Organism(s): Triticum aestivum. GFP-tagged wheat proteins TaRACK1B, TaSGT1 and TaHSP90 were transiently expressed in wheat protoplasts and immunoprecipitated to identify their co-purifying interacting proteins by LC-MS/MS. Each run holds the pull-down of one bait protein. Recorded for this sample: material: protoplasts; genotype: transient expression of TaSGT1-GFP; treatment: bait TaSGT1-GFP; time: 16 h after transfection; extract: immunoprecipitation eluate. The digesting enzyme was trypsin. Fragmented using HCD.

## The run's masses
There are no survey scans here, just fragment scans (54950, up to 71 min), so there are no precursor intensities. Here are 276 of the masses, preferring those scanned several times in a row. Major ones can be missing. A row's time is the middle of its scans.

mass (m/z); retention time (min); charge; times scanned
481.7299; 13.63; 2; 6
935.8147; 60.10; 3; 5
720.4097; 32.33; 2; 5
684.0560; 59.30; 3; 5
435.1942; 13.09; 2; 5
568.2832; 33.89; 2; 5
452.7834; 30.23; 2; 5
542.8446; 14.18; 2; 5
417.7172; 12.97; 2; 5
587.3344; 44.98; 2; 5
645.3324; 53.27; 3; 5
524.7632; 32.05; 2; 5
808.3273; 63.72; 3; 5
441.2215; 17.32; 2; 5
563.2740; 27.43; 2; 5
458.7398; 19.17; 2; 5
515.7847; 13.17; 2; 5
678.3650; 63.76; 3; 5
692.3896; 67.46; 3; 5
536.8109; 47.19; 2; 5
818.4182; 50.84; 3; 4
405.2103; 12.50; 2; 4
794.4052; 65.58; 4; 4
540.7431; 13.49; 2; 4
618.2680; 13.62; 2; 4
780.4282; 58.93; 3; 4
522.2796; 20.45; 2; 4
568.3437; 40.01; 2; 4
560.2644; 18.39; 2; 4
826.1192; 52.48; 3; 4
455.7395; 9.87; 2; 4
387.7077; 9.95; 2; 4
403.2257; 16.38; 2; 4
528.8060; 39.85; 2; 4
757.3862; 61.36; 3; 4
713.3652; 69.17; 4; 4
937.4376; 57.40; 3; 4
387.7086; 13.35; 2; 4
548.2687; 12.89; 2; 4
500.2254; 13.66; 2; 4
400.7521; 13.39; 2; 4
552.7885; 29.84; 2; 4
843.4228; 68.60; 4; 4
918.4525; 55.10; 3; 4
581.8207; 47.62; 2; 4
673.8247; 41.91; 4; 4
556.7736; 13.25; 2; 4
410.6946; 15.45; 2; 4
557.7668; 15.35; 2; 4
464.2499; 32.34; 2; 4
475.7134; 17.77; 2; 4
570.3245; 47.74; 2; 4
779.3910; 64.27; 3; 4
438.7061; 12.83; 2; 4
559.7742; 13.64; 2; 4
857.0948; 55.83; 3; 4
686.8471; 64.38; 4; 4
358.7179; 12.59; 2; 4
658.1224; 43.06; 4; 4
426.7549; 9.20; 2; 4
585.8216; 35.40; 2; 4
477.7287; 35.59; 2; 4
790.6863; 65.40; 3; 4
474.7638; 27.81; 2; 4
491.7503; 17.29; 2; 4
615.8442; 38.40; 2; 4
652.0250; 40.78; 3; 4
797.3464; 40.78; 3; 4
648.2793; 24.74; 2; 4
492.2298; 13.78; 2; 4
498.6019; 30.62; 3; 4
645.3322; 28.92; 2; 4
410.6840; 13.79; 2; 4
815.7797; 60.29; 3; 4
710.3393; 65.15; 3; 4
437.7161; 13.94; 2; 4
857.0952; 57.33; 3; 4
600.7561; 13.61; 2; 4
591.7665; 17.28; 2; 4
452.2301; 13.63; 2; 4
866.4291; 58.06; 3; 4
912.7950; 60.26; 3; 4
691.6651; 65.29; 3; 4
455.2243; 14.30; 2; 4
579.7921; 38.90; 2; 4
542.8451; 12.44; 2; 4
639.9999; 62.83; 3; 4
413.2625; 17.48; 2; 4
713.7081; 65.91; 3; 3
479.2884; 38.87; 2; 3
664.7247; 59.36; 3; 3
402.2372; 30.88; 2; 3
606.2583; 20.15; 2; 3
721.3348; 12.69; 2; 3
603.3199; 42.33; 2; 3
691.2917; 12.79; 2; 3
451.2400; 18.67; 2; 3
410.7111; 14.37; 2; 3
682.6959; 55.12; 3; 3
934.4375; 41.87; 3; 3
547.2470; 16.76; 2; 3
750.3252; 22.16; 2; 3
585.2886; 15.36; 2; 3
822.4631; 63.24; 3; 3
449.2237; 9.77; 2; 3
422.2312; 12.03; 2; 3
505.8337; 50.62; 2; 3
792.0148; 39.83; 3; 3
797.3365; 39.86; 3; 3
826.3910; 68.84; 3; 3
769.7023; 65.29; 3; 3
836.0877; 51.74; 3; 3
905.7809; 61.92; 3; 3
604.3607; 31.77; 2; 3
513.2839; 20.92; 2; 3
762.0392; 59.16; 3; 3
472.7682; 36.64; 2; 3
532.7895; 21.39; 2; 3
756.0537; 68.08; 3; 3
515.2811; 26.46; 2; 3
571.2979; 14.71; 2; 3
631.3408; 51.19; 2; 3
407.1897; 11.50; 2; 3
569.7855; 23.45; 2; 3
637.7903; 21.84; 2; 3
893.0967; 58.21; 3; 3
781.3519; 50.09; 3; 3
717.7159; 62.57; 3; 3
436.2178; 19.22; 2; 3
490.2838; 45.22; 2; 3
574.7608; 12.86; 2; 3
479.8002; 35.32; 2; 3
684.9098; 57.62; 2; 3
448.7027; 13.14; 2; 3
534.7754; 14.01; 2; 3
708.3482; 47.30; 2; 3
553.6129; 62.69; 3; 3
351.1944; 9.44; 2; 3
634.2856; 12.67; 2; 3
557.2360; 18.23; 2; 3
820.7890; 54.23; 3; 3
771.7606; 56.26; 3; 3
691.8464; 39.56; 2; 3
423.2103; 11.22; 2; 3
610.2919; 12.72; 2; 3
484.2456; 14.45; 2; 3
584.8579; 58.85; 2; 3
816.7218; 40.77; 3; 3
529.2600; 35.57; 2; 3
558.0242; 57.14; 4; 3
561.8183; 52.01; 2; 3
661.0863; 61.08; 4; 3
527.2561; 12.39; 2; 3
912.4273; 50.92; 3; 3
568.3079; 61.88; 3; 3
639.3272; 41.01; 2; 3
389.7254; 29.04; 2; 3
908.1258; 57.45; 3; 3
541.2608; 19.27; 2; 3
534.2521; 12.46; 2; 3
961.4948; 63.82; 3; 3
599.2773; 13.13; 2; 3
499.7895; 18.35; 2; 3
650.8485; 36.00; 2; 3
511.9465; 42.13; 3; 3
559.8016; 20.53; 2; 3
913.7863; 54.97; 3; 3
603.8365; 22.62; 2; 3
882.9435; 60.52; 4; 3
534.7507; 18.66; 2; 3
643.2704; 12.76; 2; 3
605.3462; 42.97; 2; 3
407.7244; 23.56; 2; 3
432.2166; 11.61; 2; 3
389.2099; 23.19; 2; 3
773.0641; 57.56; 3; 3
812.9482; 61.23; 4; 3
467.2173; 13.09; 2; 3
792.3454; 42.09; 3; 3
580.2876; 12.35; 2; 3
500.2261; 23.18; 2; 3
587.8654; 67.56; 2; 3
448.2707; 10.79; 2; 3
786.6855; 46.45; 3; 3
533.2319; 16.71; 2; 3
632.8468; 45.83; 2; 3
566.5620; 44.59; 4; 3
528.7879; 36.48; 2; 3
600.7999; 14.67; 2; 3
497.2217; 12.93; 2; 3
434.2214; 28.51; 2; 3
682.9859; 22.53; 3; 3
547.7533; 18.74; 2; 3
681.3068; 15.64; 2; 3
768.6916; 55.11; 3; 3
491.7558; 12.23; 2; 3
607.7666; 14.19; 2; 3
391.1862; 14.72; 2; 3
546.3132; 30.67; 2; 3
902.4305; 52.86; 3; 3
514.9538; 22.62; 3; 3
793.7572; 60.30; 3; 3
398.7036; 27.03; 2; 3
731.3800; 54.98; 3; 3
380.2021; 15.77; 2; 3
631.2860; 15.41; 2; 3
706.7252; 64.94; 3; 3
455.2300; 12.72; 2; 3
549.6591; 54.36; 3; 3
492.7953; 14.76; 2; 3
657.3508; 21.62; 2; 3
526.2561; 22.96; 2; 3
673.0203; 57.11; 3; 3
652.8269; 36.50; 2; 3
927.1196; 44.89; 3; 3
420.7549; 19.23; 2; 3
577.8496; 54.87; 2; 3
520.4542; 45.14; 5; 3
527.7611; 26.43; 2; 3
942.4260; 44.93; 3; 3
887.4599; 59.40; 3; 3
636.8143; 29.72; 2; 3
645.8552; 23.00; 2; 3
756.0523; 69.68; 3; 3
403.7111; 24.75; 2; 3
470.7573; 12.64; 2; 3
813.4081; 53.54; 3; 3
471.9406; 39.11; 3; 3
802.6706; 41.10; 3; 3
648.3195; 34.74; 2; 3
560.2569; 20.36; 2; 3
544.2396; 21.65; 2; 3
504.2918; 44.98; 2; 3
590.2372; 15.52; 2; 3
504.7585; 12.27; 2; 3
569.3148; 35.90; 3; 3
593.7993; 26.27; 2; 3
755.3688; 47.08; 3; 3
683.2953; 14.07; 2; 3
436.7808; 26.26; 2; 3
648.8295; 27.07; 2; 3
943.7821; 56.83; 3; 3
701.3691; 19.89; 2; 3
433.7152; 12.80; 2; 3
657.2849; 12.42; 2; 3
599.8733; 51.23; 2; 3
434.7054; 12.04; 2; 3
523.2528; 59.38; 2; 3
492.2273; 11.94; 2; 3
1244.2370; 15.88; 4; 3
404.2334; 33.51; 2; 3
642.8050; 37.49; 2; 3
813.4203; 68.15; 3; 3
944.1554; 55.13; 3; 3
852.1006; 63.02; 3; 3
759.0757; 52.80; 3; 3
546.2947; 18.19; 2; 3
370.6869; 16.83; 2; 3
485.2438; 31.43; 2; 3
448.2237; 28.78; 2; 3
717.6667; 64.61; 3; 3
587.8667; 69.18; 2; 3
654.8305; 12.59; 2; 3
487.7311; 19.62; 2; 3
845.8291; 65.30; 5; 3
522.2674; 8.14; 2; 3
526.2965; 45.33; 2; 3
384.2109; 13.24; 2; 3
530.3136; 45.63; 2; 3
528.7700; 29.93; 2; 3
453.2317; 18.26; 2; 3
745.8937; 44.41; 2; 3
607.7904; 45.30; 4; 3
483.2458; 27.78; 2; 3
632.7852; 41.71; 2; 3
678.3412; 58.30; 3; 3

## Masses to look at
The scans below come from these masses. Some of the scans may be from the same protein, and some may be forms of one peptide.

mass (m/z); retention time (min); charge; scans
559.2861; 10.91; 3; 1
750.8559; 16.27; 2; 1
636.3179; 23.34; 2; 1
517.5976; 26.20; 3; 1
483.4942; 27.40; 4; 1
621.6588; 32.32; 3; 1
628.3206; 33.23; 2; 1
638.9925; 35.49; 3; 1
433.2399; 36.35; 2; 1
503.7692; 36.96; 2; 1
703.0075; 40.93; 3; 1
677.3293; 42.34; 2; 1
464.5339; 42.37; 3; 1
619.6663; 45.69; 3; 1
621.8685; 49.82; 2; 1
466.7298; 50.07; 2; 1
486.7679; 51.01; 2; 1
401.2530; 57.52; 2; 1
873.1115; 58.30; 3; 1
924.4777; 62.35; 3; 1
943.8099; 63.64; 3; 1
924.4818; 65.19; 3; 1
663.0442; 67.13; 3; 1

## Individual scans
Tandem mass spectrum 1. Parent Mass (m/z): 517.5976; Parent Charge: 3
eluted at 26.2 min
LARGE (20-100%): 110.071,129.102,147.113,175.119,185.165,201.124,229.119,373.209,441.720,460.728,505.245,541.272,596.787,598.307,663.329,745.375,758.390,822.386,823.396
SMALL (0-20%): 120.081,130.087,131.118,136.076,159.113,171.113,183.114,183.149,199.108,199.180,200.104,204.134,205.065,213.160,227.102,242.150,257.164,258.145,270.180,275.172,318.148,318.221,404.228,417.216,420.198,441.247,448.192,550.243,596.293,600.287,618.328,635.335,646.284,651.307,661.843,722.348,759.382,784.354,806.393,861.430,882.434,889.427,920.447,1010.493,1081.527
Proposed peptides: no confident match

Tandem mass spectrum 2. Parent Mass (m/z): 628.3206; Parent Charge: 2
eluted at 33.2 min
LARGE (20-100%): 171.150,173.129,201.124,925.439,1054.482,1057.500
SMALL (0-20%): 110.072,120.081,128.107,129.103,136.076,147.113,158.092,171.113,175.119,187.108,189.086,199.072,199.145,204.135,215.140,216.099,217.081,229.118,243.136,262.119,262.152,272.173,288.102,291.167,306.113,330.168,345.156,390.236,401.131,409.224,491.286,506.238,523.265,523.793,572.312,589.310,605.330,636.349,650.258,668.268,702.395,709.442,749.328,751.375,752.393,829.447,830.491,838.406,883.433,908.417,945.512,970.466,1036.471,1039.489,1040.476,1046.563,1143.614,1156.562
Proposed peptides:
1) VVSSMFNTVSGK - 99%
Protein: a variant or close relative of UDP-glucose 6-dehydrogenase (LOC123086512, A0A3B6HXF2)
What each peak is: 120.08 [F immonium]; 129.10 [y1-18]; 147.11 [y1]; 171.15 [a2]; 187.11 [y2-17]; 199.15 [b2]; 204.14 [y2]; 288.10 [SSM-18 internal]; 291.17 [y3]; 306.11 [SSM internal]; 390.24 [y4]; 491.29 [y5]; 605.33 [y6]; 752.39 [y7]; 883.43 [y8]; 970.47 [y9]; 1039.49 [y10-18]; 1040.48 [y10-17]; 1057.50 [y10]; 1156.56 [y11]

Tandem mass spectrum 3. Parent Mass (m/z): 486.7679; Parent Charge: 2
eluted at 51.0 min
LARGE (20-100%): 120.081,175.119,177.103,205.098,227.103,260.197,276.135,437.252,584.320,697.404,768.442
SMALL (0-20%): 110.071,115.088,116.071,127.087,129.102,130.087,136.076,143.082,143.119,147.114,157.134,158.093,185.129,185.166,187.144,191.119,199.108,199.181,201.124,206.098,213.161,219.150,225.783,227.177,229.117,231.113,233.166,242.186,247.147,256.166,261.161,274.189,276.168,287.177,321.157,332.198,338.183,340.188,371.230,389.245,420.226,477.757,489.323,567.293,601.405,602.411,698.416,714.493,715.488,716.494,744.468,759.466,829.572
Proposed peptides:
1) GFALFVYR - 99%
Protein: RRM domain-containing protein (CFC21_046978, A0A9R1FXM3)
What each peak is: 120.08 [F immonium]; 136.08 [Y immonium]; 157.13 [AL-28 internal]; 158.09 [y1-17]; 175.12 [y1]; 177.10 [a2]; 185.13 [AL internal]; 205.10 [b2]; 219.15 [FV-28 internal]; 233.17 [LF-28 internal]; 247.15 [FV internal]; 261.16 [LF internal]; 276.14 [b3]; 321.16 [y2-17]; 332.20 [FAL internal]; 338.18 [y2]; 420.23 [y3-17]; 437.25 [y3]; 567.29 [y4-17]; 584.32 [y4]; 697.40 [y5]; 768.44 [y6]

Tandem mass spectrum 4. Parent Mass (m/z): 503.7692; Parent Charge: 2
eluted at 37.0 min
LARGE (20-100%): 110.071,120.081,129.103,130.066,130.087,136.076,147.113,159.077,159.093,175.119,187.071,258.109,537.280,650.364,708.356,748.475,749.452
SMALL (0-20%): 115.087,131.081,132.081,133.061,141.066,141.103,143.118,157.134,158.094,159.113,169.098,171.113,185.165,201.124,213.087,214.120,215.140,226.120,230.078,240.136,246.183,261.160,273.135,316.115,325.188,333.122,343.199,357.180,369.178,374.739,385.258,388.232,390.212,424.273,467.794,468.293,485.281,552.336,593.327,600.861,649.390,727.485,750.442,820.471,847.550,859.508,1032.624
Proposed peptides:
1) DAAVLFQSR - 98%
Protein: CCR4-NOT transcription complex subunit 10 (CFC21_065387, A0A9R1KLA9)
What each peak is: 120.08 [F immonium]; 158.09 [y1-17]; 159.08 [a2]; 175.12 [y1]; 187.07 [b2]; 258.11 [b3]; 357.18 [b4]; 390.21 [y3]; 537.28 [y4]; 650.36 [y5]; 820.47 [y7]

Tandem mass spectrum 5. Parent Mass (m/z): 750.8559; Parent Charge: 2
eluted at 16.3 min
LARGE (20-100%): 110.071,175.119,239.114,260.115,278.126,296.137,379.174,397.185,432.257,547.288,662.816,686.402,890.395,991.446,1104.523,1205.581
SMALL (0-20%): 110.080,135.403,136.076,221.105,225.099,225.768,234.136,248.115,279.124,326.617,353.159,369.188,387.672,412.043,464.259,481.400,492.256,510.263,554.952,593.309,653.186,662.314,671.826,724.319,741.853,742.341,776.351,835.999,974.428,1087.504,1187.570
Proposed peptides:
1) ASHTLTNNDDGSIR - 99%
Protein: Agglutinin domain-containing protein (CFC21_020073, A0A9R1E7E1)
What each peak is: 110.07 [H immonium]; 175.12 [y1]; 221.11 [HT-18 internal]; 225.10 [SH internal]; 239.11 [HT internal]; 278.13 [b3-18]; 296.14 [b3]; 369.19 [a4]; 379.17 [b4-18]; 397.19 [b4]; 432.26 [y4]; 492.26 [b5-18]; 510.26 [b5]; 547.29 [y5]; 593.31 [b6-18]; 662.31 [y6]; 662.82 [y12-18(2+)]; 671.83 [y12(2+)]; 741.85 [precursor-18(2+)]; 742.34 [precursor-17(2+)]; 776.35 [y7]; 890.40 [y8]; 974.43 [y9-17]; 991.45 [y9]; 1087.50 [y10-17]; 1104.52 [y10]; 1187.57 [y11-18]; 1205.58 [y11]

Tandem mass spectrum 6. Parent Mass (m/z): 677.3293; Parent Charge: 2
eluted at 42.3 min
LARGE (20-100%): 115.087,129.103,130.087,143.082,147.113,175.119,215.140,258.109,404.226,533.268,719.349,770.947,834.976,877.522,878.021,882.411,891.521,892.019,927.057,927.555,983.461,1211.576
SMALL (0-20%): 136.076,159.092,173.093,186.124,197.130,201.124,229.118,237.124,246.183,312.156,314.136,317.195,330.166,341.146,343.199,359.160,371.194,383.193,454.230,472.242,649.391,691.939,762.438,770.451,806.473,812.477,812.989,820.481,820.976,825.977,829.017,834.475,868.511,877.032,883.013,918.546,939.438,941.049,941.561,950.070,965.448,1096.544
Proposed peptides:
1) AADLTYWESAAR - 90%
Protein: UDP-glucose 6-dehydrogenase (LOC123086512, A0A3B6HXF2)
What each peak is: 115.09 [a2]; 136.08 [Y immonium]; 143.08 [b2]; 159.09 [W immonium]; 175.12 [y1]; 197.13 [LT-18 internal]; 201.12 [DL-28 internal]; 215.14 [LT internal]; 229.12 [DL internal]; 258.11 [b3]; 312.16 [DLT-18 internal]; 317.20 [y3]; 330.17 [DLT internal]; 343.20 [a4]; 359.16 [ESAA internal]; 371.19 [b4]; 404.23 [y4]; 454.23 [b5-18]; 472.24 [b5]; 533.27 [y5]; 719.35 [y6]; 882.41 [y7]; 965.45 [y8-18]; 983.46 [y8]; 1096.54 [y9]; 1211.58 [y10]

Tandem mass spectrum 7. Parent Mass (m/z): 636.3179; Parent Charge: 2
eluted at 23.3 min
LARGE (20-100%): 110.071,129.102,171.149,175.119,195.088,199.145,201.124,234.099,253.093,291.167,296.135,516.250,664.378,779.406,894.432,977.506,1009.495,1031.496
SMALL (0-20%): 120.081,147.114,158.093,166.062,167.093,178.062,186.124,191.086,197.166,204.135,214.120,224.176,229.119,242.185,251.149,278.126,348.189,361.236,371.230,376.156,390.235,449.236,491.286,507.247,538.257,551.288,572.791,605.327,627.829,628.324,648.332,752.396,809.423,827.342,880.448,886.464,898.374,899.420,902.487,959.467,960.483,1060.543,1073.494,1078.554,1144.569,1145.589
Relative to scan 2, this peptide measures about 15.99 Da heavier. Shared peaks include scan 2's b2, y1, y2, y3, y4, y5, y6 and y7. Shifted by that mass: that scan's y10 to 1073.49.
Proposed peptides:
1) VVSSM[Oxidation]FNTVSGK - 99%
Protein: a variant or close relative of UDP-glucose 6-dehydrogenase (LOC123086512, A0A3B6HXF2)
What each peak is: 120.08 [F immonium]; 129.10 [y1-18]; 147.11 [y1]; 171.15 [a2]; 186.12 [y2-18]; 199.15 [b2]; 204.14 [y2]; 291.17 [y3]; 390.24 [y4]; 491.29 [y5]; 605.33 [y6]; 752.40 [y7]; 1009.50 [y10-64]; 1073.49 [y10]

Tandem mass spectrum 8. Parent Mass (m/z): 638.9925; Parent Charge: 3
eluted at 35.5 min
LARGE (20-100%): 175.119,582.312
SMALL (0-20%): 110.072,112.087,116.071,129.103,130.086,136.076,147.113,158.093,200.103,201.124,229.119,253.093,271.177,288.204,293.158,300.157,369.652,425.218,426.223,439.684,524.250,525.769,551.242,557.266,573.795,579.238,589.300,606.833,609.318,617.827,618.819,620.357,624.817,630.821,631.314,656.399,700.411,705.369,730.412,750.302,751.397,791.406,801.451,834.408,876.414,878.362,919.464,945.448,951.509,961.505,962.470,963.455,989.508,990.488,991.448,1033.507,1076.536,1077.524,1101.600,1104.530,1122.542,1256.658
Proposed peptides:
1) DHFNHSILTVMGYKPR - 90%
Protein: Eukaryotic translation initiation factor 3 subunit D (LOC123146327, A0A3B5Z5F1)
What each peak is: 110.07 [H immonium]; 112.09 [R-17 immonium]; 136.08 [Y immonium]; 158.09 [y1-17]; 175.12 [y1]; 253.09 [b2]; 369.65 [b6(2+)]; 524.25 [b9-18(2+)]; 573.80 [b10-18(2+)]; 620.36 [y5]; 751.40 [y6]; 951.51 [y8]

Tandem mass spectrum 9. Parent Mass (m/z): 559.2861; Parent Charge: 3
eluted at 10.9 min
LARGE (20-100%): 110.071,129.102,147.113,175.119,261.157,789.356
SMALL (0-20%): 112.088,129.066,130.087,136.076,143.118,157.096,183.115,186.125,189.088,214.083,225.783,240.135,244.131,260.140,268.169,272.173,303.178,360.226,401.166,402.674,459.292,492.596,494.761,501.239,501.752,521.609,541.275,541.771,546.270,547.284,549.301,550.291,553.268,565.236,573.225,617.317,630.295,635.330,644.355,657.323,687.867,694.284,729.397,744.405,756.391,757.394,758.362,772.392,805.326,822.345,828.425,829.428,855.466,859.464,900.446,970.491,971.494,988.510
Proposed peptides: unidentified

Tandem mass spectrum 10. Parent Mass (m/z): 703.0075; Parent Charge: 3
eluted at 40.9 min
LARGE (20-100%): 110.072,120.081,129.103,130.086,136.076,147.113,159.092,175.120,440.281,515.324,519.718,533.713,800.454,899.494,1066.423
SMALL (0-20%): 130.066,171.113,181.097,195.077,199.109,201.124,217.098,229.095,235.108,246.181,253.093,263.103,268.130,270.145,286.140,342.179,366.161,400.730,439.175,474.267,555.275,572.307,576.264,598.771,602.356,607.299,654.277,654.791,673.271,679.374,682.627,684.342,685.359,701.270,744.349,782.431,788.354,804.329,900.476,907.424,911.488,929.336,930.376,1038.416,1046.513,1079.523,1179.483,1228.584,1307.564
Proposed peptides:
1) FDWDHPMHLQPTSPSAIK - 60%
2) FDWDHPMHLQPTSPTAVK - 30%
The evidence is split between these peptides.
What each peak is (top candidate): 110.07 [H immonium]; 120.08 [F immonium]; 129.10 [y1-18]; 130.09 [y1-17]; 147.11 [y1]; 159.09 [W immonium]; 171.11 [PT-28 internal]; 181.10 [PT-18 internal]; 199.11 [PT internal]; 201.12 [y4-17(2+)]; 235.11 [a2]; 253.09 [DH internal]; 263.10 [b2]; 268.13 [PTS-18 internal]; 286.14 [PTS internal]; 366.16 [HPM internal]; 400.73 [y8(2+)]; 439.18 [WDH internal]; 515.32 [y5]; 533.71 [b8(2+)]; 602.36 [y6]; 607.30 [PMHLQ internal]; 673.27 [a5]; 701.27 [b5]; 800.45 [y8]; 911.49 [y9-17]; 1066.42 [b8]; 1307.56 [b10]

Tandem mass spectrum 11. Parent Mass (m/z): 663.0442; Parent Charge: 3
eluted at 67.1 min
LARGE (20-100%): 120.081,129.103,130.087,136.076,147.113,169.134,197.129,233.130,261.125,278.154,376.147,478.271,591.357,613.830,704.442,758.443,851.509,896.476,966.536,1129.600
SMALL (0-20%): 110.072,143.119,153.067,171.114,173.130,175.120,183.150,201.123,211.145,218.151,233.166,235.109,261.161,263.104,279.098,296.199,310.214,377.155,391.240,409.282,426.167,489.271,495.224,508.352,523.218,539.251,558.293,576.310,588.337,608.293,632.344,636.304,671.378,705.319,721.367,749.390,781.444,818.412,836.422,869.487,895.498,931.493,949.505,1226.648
Proposed peptides:
1) LFASNVLVSGLQGLGAEIAK - 60%
2) LFASNVLVSGIQGLGAEIAK - 30%
The I/L forms fit the peaks equally well.
What each peak is (top candidate): 120.08 [F immonium]; 129.10 [y1-18]; 130.09 [y1-17]; 147.11 [y1]; 201.12 [y2-17]; 218.15 [y2]; 233.17 [a2]; 261.16 [b2]; 588.34 [y6]; 632.34 [b6]; 758.44 [y8]

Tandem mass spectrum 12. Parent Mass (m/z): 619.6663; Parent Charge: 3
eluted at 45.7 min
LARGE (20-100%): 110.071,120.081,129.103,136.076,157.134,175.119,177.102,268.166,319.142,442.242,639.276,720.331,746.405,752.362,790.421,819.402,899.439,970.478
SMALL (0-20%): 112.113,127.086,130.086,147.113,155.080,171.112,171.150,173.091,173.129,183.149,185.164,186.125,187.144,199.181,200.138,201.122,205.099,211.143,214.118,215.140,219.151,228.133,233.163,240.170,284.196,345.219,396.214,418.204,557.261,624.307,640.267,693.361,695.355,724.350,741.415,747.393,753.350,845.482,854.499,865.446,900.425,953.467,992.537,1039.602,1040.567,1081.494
Proposed peptides:
1) HVSEADIIFVSVNTPTK - 90%
Protein: UDP-glucose 6-dehydrogenase (LOC123086512, A0A3B6HXF2)
What each peak is: 110.07 [H immonium]; 120.08 [F immonium]; 129.10 [y1-18]; 130.09 [y1-17]; 147.11 [y1]; 345.22 [y3]; 639.28 [b6]; 746.41 [y7]; 752.36 [b7]; 845.48 [y8]; 865.45 [b8]; 992.54 [y9]

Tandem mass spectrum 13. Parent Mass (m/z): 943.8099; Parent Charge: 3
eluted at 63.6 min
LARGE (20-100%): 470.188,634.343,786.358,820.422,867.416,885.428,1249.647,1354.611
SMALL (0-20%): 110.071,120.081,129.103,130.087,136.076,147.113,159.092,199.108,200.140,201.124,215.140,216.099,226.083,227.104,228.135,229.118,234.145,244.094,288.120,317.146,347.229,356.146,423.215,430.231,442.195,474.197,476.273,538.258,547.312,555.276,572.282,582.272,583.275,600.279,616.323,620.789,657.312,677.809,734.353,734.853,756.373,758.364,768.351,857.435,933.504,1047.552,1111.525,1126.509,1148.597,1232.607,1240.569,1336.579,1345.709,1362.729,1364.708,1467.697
Proposed peptides:
1) EVYAHWVPEENIITTNLWSAELSK - 99%
Protein: a variant or close relative of UDP-glucose 6-dehydrogenase (LOC123086512, A0A3B6HXF2)
What each peak is: 110.07 [H immonium]; 129.10 [y1-18]; 130.09 [y1-17]; 136.08 [Y immonium]; 147.11 [y1]; 159.09 [W immonium]; 199.11 [PE-28 internal]; 200.14 [NI-28 internal]; 201.12 [a2]; 215.14 [IT internal]; 216.10 [TN internal]; 226.08 [EN-18 internal]; 227.10 [PE internal]; 228.14 [NI internal]; 229.12 [b2]; 234.15 [y2]; 244.09 [EN internal]; 288.12 [SAE internal]; 317.15 [TTN internal]; 347.23 [y3]; 356.15 [PEE internal]; 423.22 [HWV internal]; 430.23 [ITTN internal]; 470.19 [PEEN internal]; 474.20 [WSAE internal]; 476.27 [y4]; 547.31 [y5]; 572.28 [a5]; 582.27 [b5-18]; 583.28 [PEENI internal]; 600.28 [b5]; 620.79 [b10(2+)]; 634.34 [y6]; 677.81 [b11(2+)]; 734.35 [b12(2+)]; 734.85 [b12(2+) 13C]; 758.36 [a6]; 768.35 [b6-18]; 786.36 [b6]; 820.42 [y7]; 857.44 [a7]; 867.42 [b7-18]; 885.43 [b7]; 933.50 [y8]; 1047.55 [y9]; 1111.53 [b9]; 1148.60 [y10]; 1240.57 [b10]; 1249.65 [y11]; 1345.71 [y12-17]; 1354.61 [b11]; 1362.73 [y12]; 1467.70 [b12]

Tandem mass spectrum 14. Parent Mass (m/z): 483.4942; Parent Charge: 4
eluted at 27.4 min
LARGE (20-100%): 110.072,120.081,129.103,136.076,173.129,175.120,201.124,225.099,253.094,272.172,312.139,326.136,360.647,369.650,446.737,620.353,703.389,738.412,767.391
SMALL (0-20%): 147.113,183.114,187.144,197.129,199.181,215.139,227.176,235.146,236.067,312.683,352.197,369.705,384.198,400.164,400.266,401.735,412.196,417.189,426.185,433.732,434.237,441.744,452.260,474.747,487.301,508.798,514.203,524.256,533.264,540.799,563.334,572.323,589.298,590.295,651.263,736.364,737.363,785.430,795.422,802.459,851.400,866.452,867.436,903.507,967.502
Relative to scan 8, the neutral mass is about 15.99 Da heavier. Shared peaks include that scan's b2, b6(2+), y1 and y5. Moved by the same mass: scan 8's y6 to 767.39, y8 to 967.50.
Proposed peptides:
1) DHFNHSILTVM[Oxidation]GYKPR - 99%
Protein: Eukaryotic translation initiation factor 3 subunit D (LOC123146327, A0A3B5Z5F1)
What each peak is: 110.07 [H immonium]; 120.08 [F immonium]; 136.08 [Y immonium]; 173.13 [SI-28 internal]; 175.12 [y1]; 183.11 [SI-18 internal]; 187.14 [LT-28 internal]; 197.13 [LT-18 internal]; 199.18 [IL-28 internal]; 201.12 [SI internal]; 215.14 [LT internal]; 225.10 [a2]; 227.18 [IL internal]; 253.09 [b2]; 272.17 [y2]; 326.14 [b5(2+)]; 352.20 [y6-64(2+)]; 360.65 [b6-18(2+)]; 369.65 [b6(2+)]; 384.20 [y6(2+)]; 400.16 [b3]; 400.27 [y3]; 401.74 [y7-64(2+)]; 417.19 [b7-18(2+)]; 426.19 [b7(2+)]; 433.73 [y7(2+)]; 508.80 [y9-64(2+)]; 514.20 [b4]; 524.26 [b9-18(2+)]; 533.26 [b9(2+)]; 540.80 [y9(2+)]; 563.33 [y4]; 620.35 [y5]; 651.26 [b5]; 703.39 [y6-64]; 767.39 [y6]; 802.46 [y7-64]; 866.45 [y7]; 903.51 [y8-64]; 967.50 [y8]

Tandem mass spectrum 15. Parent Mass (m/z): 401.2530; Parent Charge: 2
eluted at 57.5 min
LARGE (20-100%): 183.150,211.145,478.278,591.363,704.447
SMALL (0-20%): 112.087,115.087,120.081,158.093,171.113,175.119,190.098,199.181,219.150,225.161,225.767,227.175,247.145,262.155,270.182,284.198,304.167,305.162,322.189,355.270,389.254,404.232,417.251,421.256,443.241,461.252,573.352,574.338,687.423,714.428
Proposed peptides:
1) PILGVFR - 95%
Protein: acetyl-CoA C-acyltransferase (CFC21_094613, A0A9R1MWS8)
What each peak is: 112.09 [R-17 immonium]; 120.08 [F immonium]; 158.09 [y1-17]; 171.11 [LG internal]; 175.12 [y1]; 183.15 [a2]; 199.18 [IL-28 internal]; 211.15 [b2]; 219.15 [VF-28 internal]; 227.18 [IL internal]; 247.15 [VF internal]; 270.18 [LGV internal]; 284.20 [ILG internal]; 304.17 [GVF internal]; 305.16 [y2-17]; 322.19 [y2]; 404.23 [y3-17]; 417.25 [LGVF internal]; 421.26 [y3]; 461.25 [y4-17]; 478.28 [y4]; 574.34 [y5-17]; 591.36 [y5]; 687.42 [y6-17]; 704.45 [y6]

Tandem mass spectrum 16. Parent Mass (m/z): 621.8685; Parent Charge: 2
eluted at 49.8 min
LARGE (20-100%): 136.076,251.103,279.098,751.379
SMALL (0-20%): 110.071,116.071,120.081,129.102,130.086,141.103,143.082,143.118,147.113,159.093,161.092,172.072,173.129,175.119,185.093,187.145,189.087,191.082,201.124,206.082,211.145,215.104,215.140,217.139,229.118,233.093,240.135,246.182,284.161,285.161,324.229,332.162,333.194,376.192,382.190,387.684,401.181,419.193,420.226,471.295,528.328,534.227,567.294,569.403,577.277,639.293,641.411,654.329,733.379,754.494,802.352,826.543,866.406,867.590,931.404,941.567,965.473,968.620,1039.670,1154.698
Proposed peptides:
1) STIDSGIPLIVK - 90%
Protein: Agglutinin domain-containing protein (CFC21_020073, A0A9R1E7E1)
What each peak is: 129.10 [y1-18]; 130.09 [y1-17]; 147.11 [y1]; 161.09 [a2]; 189.09 [b2]; 246.18 [y2]; 284.16 [b3-18]; 569.40 [y5]; 826.54 [y8]; 941.57 [y9]
Probably mixed in: DYVDPSFSWK (2+), giving 279.10 [b2]; 333.19 [y2]; 420.23 [y3]; 567.29 [y4]; 654.33 [y5]; 751.38 [y6]; 866.41 [y7]; 965.47 [y8]

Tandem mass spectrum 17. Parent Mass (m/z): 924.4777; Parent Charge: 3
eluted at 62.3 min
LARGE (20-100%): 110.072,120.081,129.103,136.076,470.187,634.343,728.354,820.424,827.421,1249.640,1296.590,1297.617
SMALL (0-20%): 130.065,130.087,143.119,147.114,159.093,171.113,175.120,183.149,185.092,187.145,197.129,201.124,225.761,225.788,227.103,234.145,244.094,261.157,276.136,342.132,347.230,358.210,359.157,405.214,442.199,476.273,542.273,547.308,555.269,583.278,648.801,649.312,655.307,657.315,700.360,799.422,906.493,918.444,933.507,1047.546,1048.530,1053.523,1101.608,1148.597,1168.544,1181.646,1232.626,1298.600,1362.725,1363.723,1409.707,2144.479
Proposed peptides:
1) AVYAHWVPEDQILTTNLWSAELSK - 90%
Protein: UDP-glucose 6-dehydrogenase (LOC123086512, A0A3B6HXF2)
What each peak is: 110.07 [H immonium]; 129.10 [y1-18]; 130.09 [y1-17]; 136.08 [Y immonium]; 143.12 [a2]; 147.11 [y1]; 159.09 [W immonium]; 171.11 [b2]; 197.13 [VP internal]; 201.12 [LS internal]; 227.10 [PE internal]; 234.15 [y2]; 244.09 [DQ internal]; 342.13 [PED internal]; 347.23 [y3]; 405.21 [b4]; 470.19 [PEDQ internal]; 476.27 [y4]; 542.27 [b5]; 547.31 [y5]; 583.28 [PEDQI internal]; 634.34 [y6]; 648.80 [b11(2+)]; 700.36 [a6]; 728.35 [b6]; 799.42 [a7]; 820.42 [y7]; 827.42 [b7]; 933.51 [y8]; 1047.55 [y9]; 1053.52 [b9]; 1148.60 [y10]; 1168.54 [b10]; 1232.63 [y11-17]; 1249.64 [y11]; 1296.59 [b11]; 1362.73 [y12]; 1363.72 [y12 13C]

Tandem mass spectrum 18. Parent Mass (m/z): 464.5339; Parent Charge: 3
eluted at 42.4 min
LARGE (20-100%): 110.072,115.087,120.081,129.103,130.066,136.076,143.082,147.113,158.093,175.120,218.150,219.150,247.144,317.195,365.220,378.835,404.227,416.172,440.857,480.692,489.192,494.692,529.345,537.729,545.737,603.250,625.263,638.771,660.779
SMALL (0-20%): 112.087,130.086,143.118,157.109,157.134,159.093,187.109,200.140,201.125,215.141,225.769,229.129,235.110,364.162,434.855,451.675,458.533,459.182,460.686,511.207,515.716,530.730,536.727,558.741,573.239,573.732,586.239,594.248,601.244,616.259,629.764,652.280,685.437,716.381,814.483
Compared with scan 6, the neutral mass is about 37.94 Da heavier. The peaks in common include that scan's b2, y1, y3 and y4.
Proposed peptides:
1) AADLTYWESAAR, carrying a calcium ion in place of two protons (+37.947 Da) at an undetermined site - 90%
Protein: UDP-glucose 6-dehydrogenase (LOC123086512, A0A3B6HXF2)
What each peak is: 112.09 [R-17 immonium]; 115.09 [a2]; 136.08 [Y immonium]; 143.08 [b2]; 157.11 [y1-18]; 158.09 [y1-17]; 159.09 [W immonium]; 175.12 [y1]; 229.13 [y2-17]; 317.20 [y3]; 378.84 [y9(3+)]; 404.23 [y4]; 440.86 [y11(3+)]; 451.68 [y7-18(2+)]; 458.53 [precursor-18(3+)]; 460.69 [y7(2+)]; 511.21 [y8(2+)]; 558.74 [y9-18(2+)]; 616.26 [y10-18(2+)]; 625.26 [y10(2+)]; 660.78 [y11(2+)]

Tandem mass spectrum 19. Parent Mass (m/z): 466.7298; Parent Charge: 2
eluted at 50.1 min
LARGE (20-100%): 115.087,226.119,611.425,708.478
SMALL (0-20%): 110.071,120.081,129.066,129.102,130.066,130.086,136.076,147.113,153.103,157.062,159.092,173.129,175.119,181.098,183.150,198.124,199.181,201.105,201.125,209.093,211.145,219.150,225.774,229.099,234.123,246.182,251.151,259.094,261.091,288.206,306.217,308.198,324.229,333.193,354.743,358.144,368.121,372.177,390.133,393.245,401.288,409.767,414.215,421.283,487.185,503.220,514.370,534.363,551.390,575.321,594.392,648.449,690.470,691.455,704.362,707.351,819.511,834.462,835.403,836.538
Proposed peptides: no confident match

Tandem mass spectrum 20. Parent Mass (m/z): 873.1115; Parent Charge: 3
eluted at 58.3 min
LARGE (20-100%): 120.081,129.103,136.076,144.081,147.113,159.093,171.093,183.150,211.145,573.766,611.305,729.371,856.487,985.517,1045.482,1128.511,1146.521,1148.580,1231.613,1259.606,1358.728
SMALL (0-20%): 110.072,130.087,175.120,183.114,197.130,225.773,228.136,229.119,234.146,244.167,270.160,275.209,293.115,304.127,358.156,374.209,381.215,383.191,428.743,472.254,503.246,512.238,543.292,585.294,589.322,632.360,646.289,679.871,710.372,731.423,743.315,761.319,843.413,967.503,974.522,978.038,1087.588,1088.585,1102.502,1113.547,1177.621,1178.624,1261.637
Proposed peptides:
1) SRIDAWNSDTLPIYEPGLDEVVK - 99%
Protein: UDP-glucose 6-dehydrogenase (LOC123086512, A0A3B6HXF2)
What each peak is: 129.10 [y1-18]; 130.09 [y1-17]; 136.08 [Y immonium]; 147.11 [y1]; 159.09 [W immonium]; 183.15 [LP-28 internal]; 211.15 [LP internal]; 229.12 [ID internal]; 293.12 [YE internal]; 374.21 [PIY internal]; 383.19 [PGLD internal]; 428.74 [y8(2+)]; 472.25 [b4]; 512.24 [PGLDE internal]; 543.29 [b5]; 573.77 [b10(2+)]; 589.32 [y5]; 611.31 [PGLDEV internal]; 679.87 [y12(2+)]; 729.37 [b6]; 843.41 [b7]; 856.49 [y8]; 967.50 [y9-18]; 985.52 [y9]; 1045.48 [b9]; 1128.51 [b10-18]; 1146.52 [b10]; 1148.58 [y10]; 1231.61 [a11]; 1259.61 [b11]; 1358.73 [y12]

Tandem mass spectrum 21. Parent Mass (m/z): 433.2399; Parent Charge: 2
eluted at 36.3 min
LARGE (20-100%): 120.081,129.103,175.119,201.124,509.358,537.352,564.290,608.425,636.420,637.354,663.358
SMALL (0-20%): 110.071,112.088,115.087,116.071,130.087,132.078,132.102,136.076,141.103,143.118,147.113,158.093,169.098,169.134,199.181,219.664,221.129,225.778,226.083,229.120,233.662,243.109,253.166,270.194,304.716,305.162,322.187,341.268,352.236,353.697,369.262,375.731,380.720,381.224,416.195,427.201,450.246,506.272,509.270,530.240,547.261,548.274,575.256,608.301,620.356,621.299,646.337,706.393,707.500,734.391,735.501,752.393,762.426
Proposed peptides: unassigned

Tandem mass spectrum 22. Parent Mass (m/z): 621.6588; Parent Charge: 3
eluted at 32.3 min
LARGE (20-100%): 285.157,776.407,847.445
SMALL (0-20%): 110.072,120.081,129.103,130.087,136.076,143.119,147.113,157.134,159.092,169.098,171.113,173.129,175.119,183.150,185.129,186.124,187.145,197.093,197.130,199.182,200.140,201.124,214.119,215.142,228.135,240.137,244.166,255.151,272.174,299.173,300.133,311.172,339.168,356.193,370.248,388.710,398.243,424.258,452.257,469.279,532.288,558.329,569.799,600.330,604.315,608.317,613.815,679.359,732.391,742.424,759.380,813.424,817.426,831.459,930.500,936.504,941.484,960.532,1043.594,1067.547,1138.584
Proposed peptides:
1) VNVNGGAIAMGHPLGATGAR - 90%
Protein: acetyl-CoA C-acyltransferase (CFC21_094613, A0A9R1MWS8)
What each peak is: 110.07 [H immonium]; 175.12 [y1]; 186.12 [a2]; 197.09 [b2-17]; 214.12 [b2]; 532.29 [y6]; 569.80 [y12(2+)]; 742.42 [y8]; 936.50 [y10]; 1067.55 [y11]; 1138.58 [y12]

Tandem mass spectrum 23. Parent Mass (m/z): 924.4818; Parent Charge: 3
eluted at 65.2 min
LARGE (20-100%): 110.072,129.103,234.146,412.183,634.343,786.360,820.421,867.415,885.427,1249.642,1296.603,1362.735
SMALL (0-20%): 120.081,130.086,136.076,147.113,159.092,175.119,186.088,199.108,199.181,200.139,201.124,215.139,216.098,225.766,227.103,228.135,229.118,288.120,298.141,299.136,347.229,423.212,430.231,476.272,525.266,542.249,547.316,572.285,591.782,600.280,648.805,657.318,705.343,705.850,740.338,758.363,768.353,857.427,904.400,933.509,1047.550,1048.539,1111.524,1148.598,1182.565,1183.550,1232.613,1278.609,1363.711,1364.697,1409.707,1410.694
Proposed peptides:
1) EVYAHWVPEANIITTNLWSAELSK - 90%
Protein: a variant or close relative of UDP-glucose 6-dehydrogenase (LOC123086512, A0A3B6HXF2)
What each peak is: 110.07 [H immonium]; 129.10 [y1-18]; 130.09 [y1-17]; 136.08 [Y immonium]; 147.11 [y1]; 159.09 [W immonium]; 186.09 [AN internal]; 199.11 [PE-28 internal]; 200.14 [NI-28 internal]; 201.12 [a2]; 215.14 [IT internal]; 216.10 [TN internal]; 227.10 [PE internal]; 228.14 [NI internal]; 229.12 [b2]; 234.15 [y2]; 288.12 [SAE internal]; 298.14 [PEA internal]; 347.23 [y3]; 412.18 [PEAN internal]; 423.21 [HWV internal]; 430.23 [ITTN internal]; 476.27 [y4]; 525.27 [PEANI internal]; 547.32 [y5]; 572.29 [a5]; 591.78 [b10(2+)]; 600.28 [b5]; 634.34 [y6]; 648.81 [b11(2+)]; 705.34 [b12(2+)]; 705.85 [b12(2+) 13C]; 758.36 [a6]; 768.35 [b6-18]; 786.36 [b6]; 820.42 [y7]; 867.42 [b7-18]; 885.43 [b7]; 933.51 [y8]; 1047.55 [y9]; 1111.52 [b9]; 1148.60 [y10]; 1182.57 [b10]; 1232.61 [y11-17]; 1249.64 [y11]; 1278.61 [b11-18]; 1296.60 [b11]; 1362.74 [y12]; 1409.71 [b12]

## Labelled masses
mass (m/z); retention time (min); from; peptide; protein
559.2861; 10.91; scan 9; not assigned; -
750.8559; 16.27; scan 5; ASHTLTNNDDGSIR; Agglutinin domain-containing protein (A0A9R1E7E1)
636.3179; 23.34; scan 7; VVSSM[Oxidation]FNTVSGK; a variant or close relative of UDP-glucose 6-dehydrogenase (A0A3B6HXF2)
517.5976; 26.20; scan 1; not assigned; -
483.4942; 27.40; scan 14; DHFNHSILTVM[Oxidation]GYKPR; Eukaryotic translation initiation factor 3 subunit D (A0A3B5Z5F1)
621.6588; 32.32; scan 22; VNVNGGAIAMGHPLGATGAR; acetyl-CoA C-acyltransferase (A0A9R1MWS8)
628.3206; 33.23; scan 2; VVSSMFNTVSGK; a variant or close relative of UDP-glucose 6-dehydrogenase (A0A3B6HXF2)
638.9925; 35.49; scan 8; DHFNHSILTVMGYKPR; Eukaryotic translation initiation factor 3 subunit D (A0A3B5Z5F1)
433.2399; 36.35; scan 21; not assigned; -
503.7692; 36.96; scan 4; DAAVLFQSR; CCR4-NOT transcription complex subunit 10 (A0A9R1KLA9)
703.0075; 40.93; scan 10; FDWDHPMHLQPTSPSAIK (uncertain); -
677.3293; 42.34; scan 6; AADLTYWESAAR; UDP-glucose 6-dehydrogenase (A0A3B6HXF2)
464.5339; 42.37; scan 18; AADLTYWESAAR with a calcium ion in place of two protons (+37.947 Da) (unlocalised); UDP-glucose 6-dehydrogenase (A0A3B6HXF2)
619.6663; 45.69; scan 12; HVSEADIIFVSVNTPTK; UDP-glucose 6-dehydrogenase (A0A3B6HXF2)
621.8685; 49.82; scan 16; STIDSGIPLIVK; Agglutinin domain-containing protein (A0A9R1E7E1)
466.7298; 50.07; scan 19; not assigned; -
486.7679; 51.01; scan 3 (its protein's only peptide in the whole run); GFALFVYR; RRM domain-containing protein (A0A9R1FXM3) (rests on one peptide)
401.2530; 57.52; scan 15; PILGVFR; acetyl-CoA C-acyltransferase (A0A9R1MWS8)
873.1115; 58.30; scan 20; SRIDAWNSDTLPIYEPGLDEVVK; UDP-glucose 6-dehydrogenase (A0A3B6HXF2)
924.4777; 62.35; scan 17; AVYAHWVPEDQILTTNLWSAELSK; UDP-glucose 6-dehydrogenase (A0A3B6HXF2)
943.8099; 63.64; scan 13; EVYAHWVPEENIITTNLWSAELSK; a variant or close relative of UDP-glucose 6-dehydrogenase (A0A3B6HXF2)
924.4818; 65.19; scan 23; EVYAHWVPEANIITTNLWSAELSK; a variant or close relative of UDP-glucose 6-dehydrogenase (A0A3B6HXF2)
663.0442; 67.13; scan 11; LFASNVLVSGLQGLGAEIAK (I or L uncertain); -

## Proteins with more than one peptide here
- Scans 2, 6, 7, 12, 13, 17, 18, 20 and 23: 7 peptides of UDP-glucose 6-dehydrogenase (LOC123086512, A0A3B6HXF2) or of its close relatives.
- Scans 5 and 16: 2 peptides of Agglutinin domain-containing protein (CFC21_020073, A0A9R1E7E1). These scans cover residues 216-229 and 380-391 of its 484 residues.
- Scans 15 and 22: 2 peptides of acetyl-CoA C-acyltransferase (CFC21_094613, A0A9R1MWS8). These scans cover residues 317-323 and 384-403 of its 465 residues.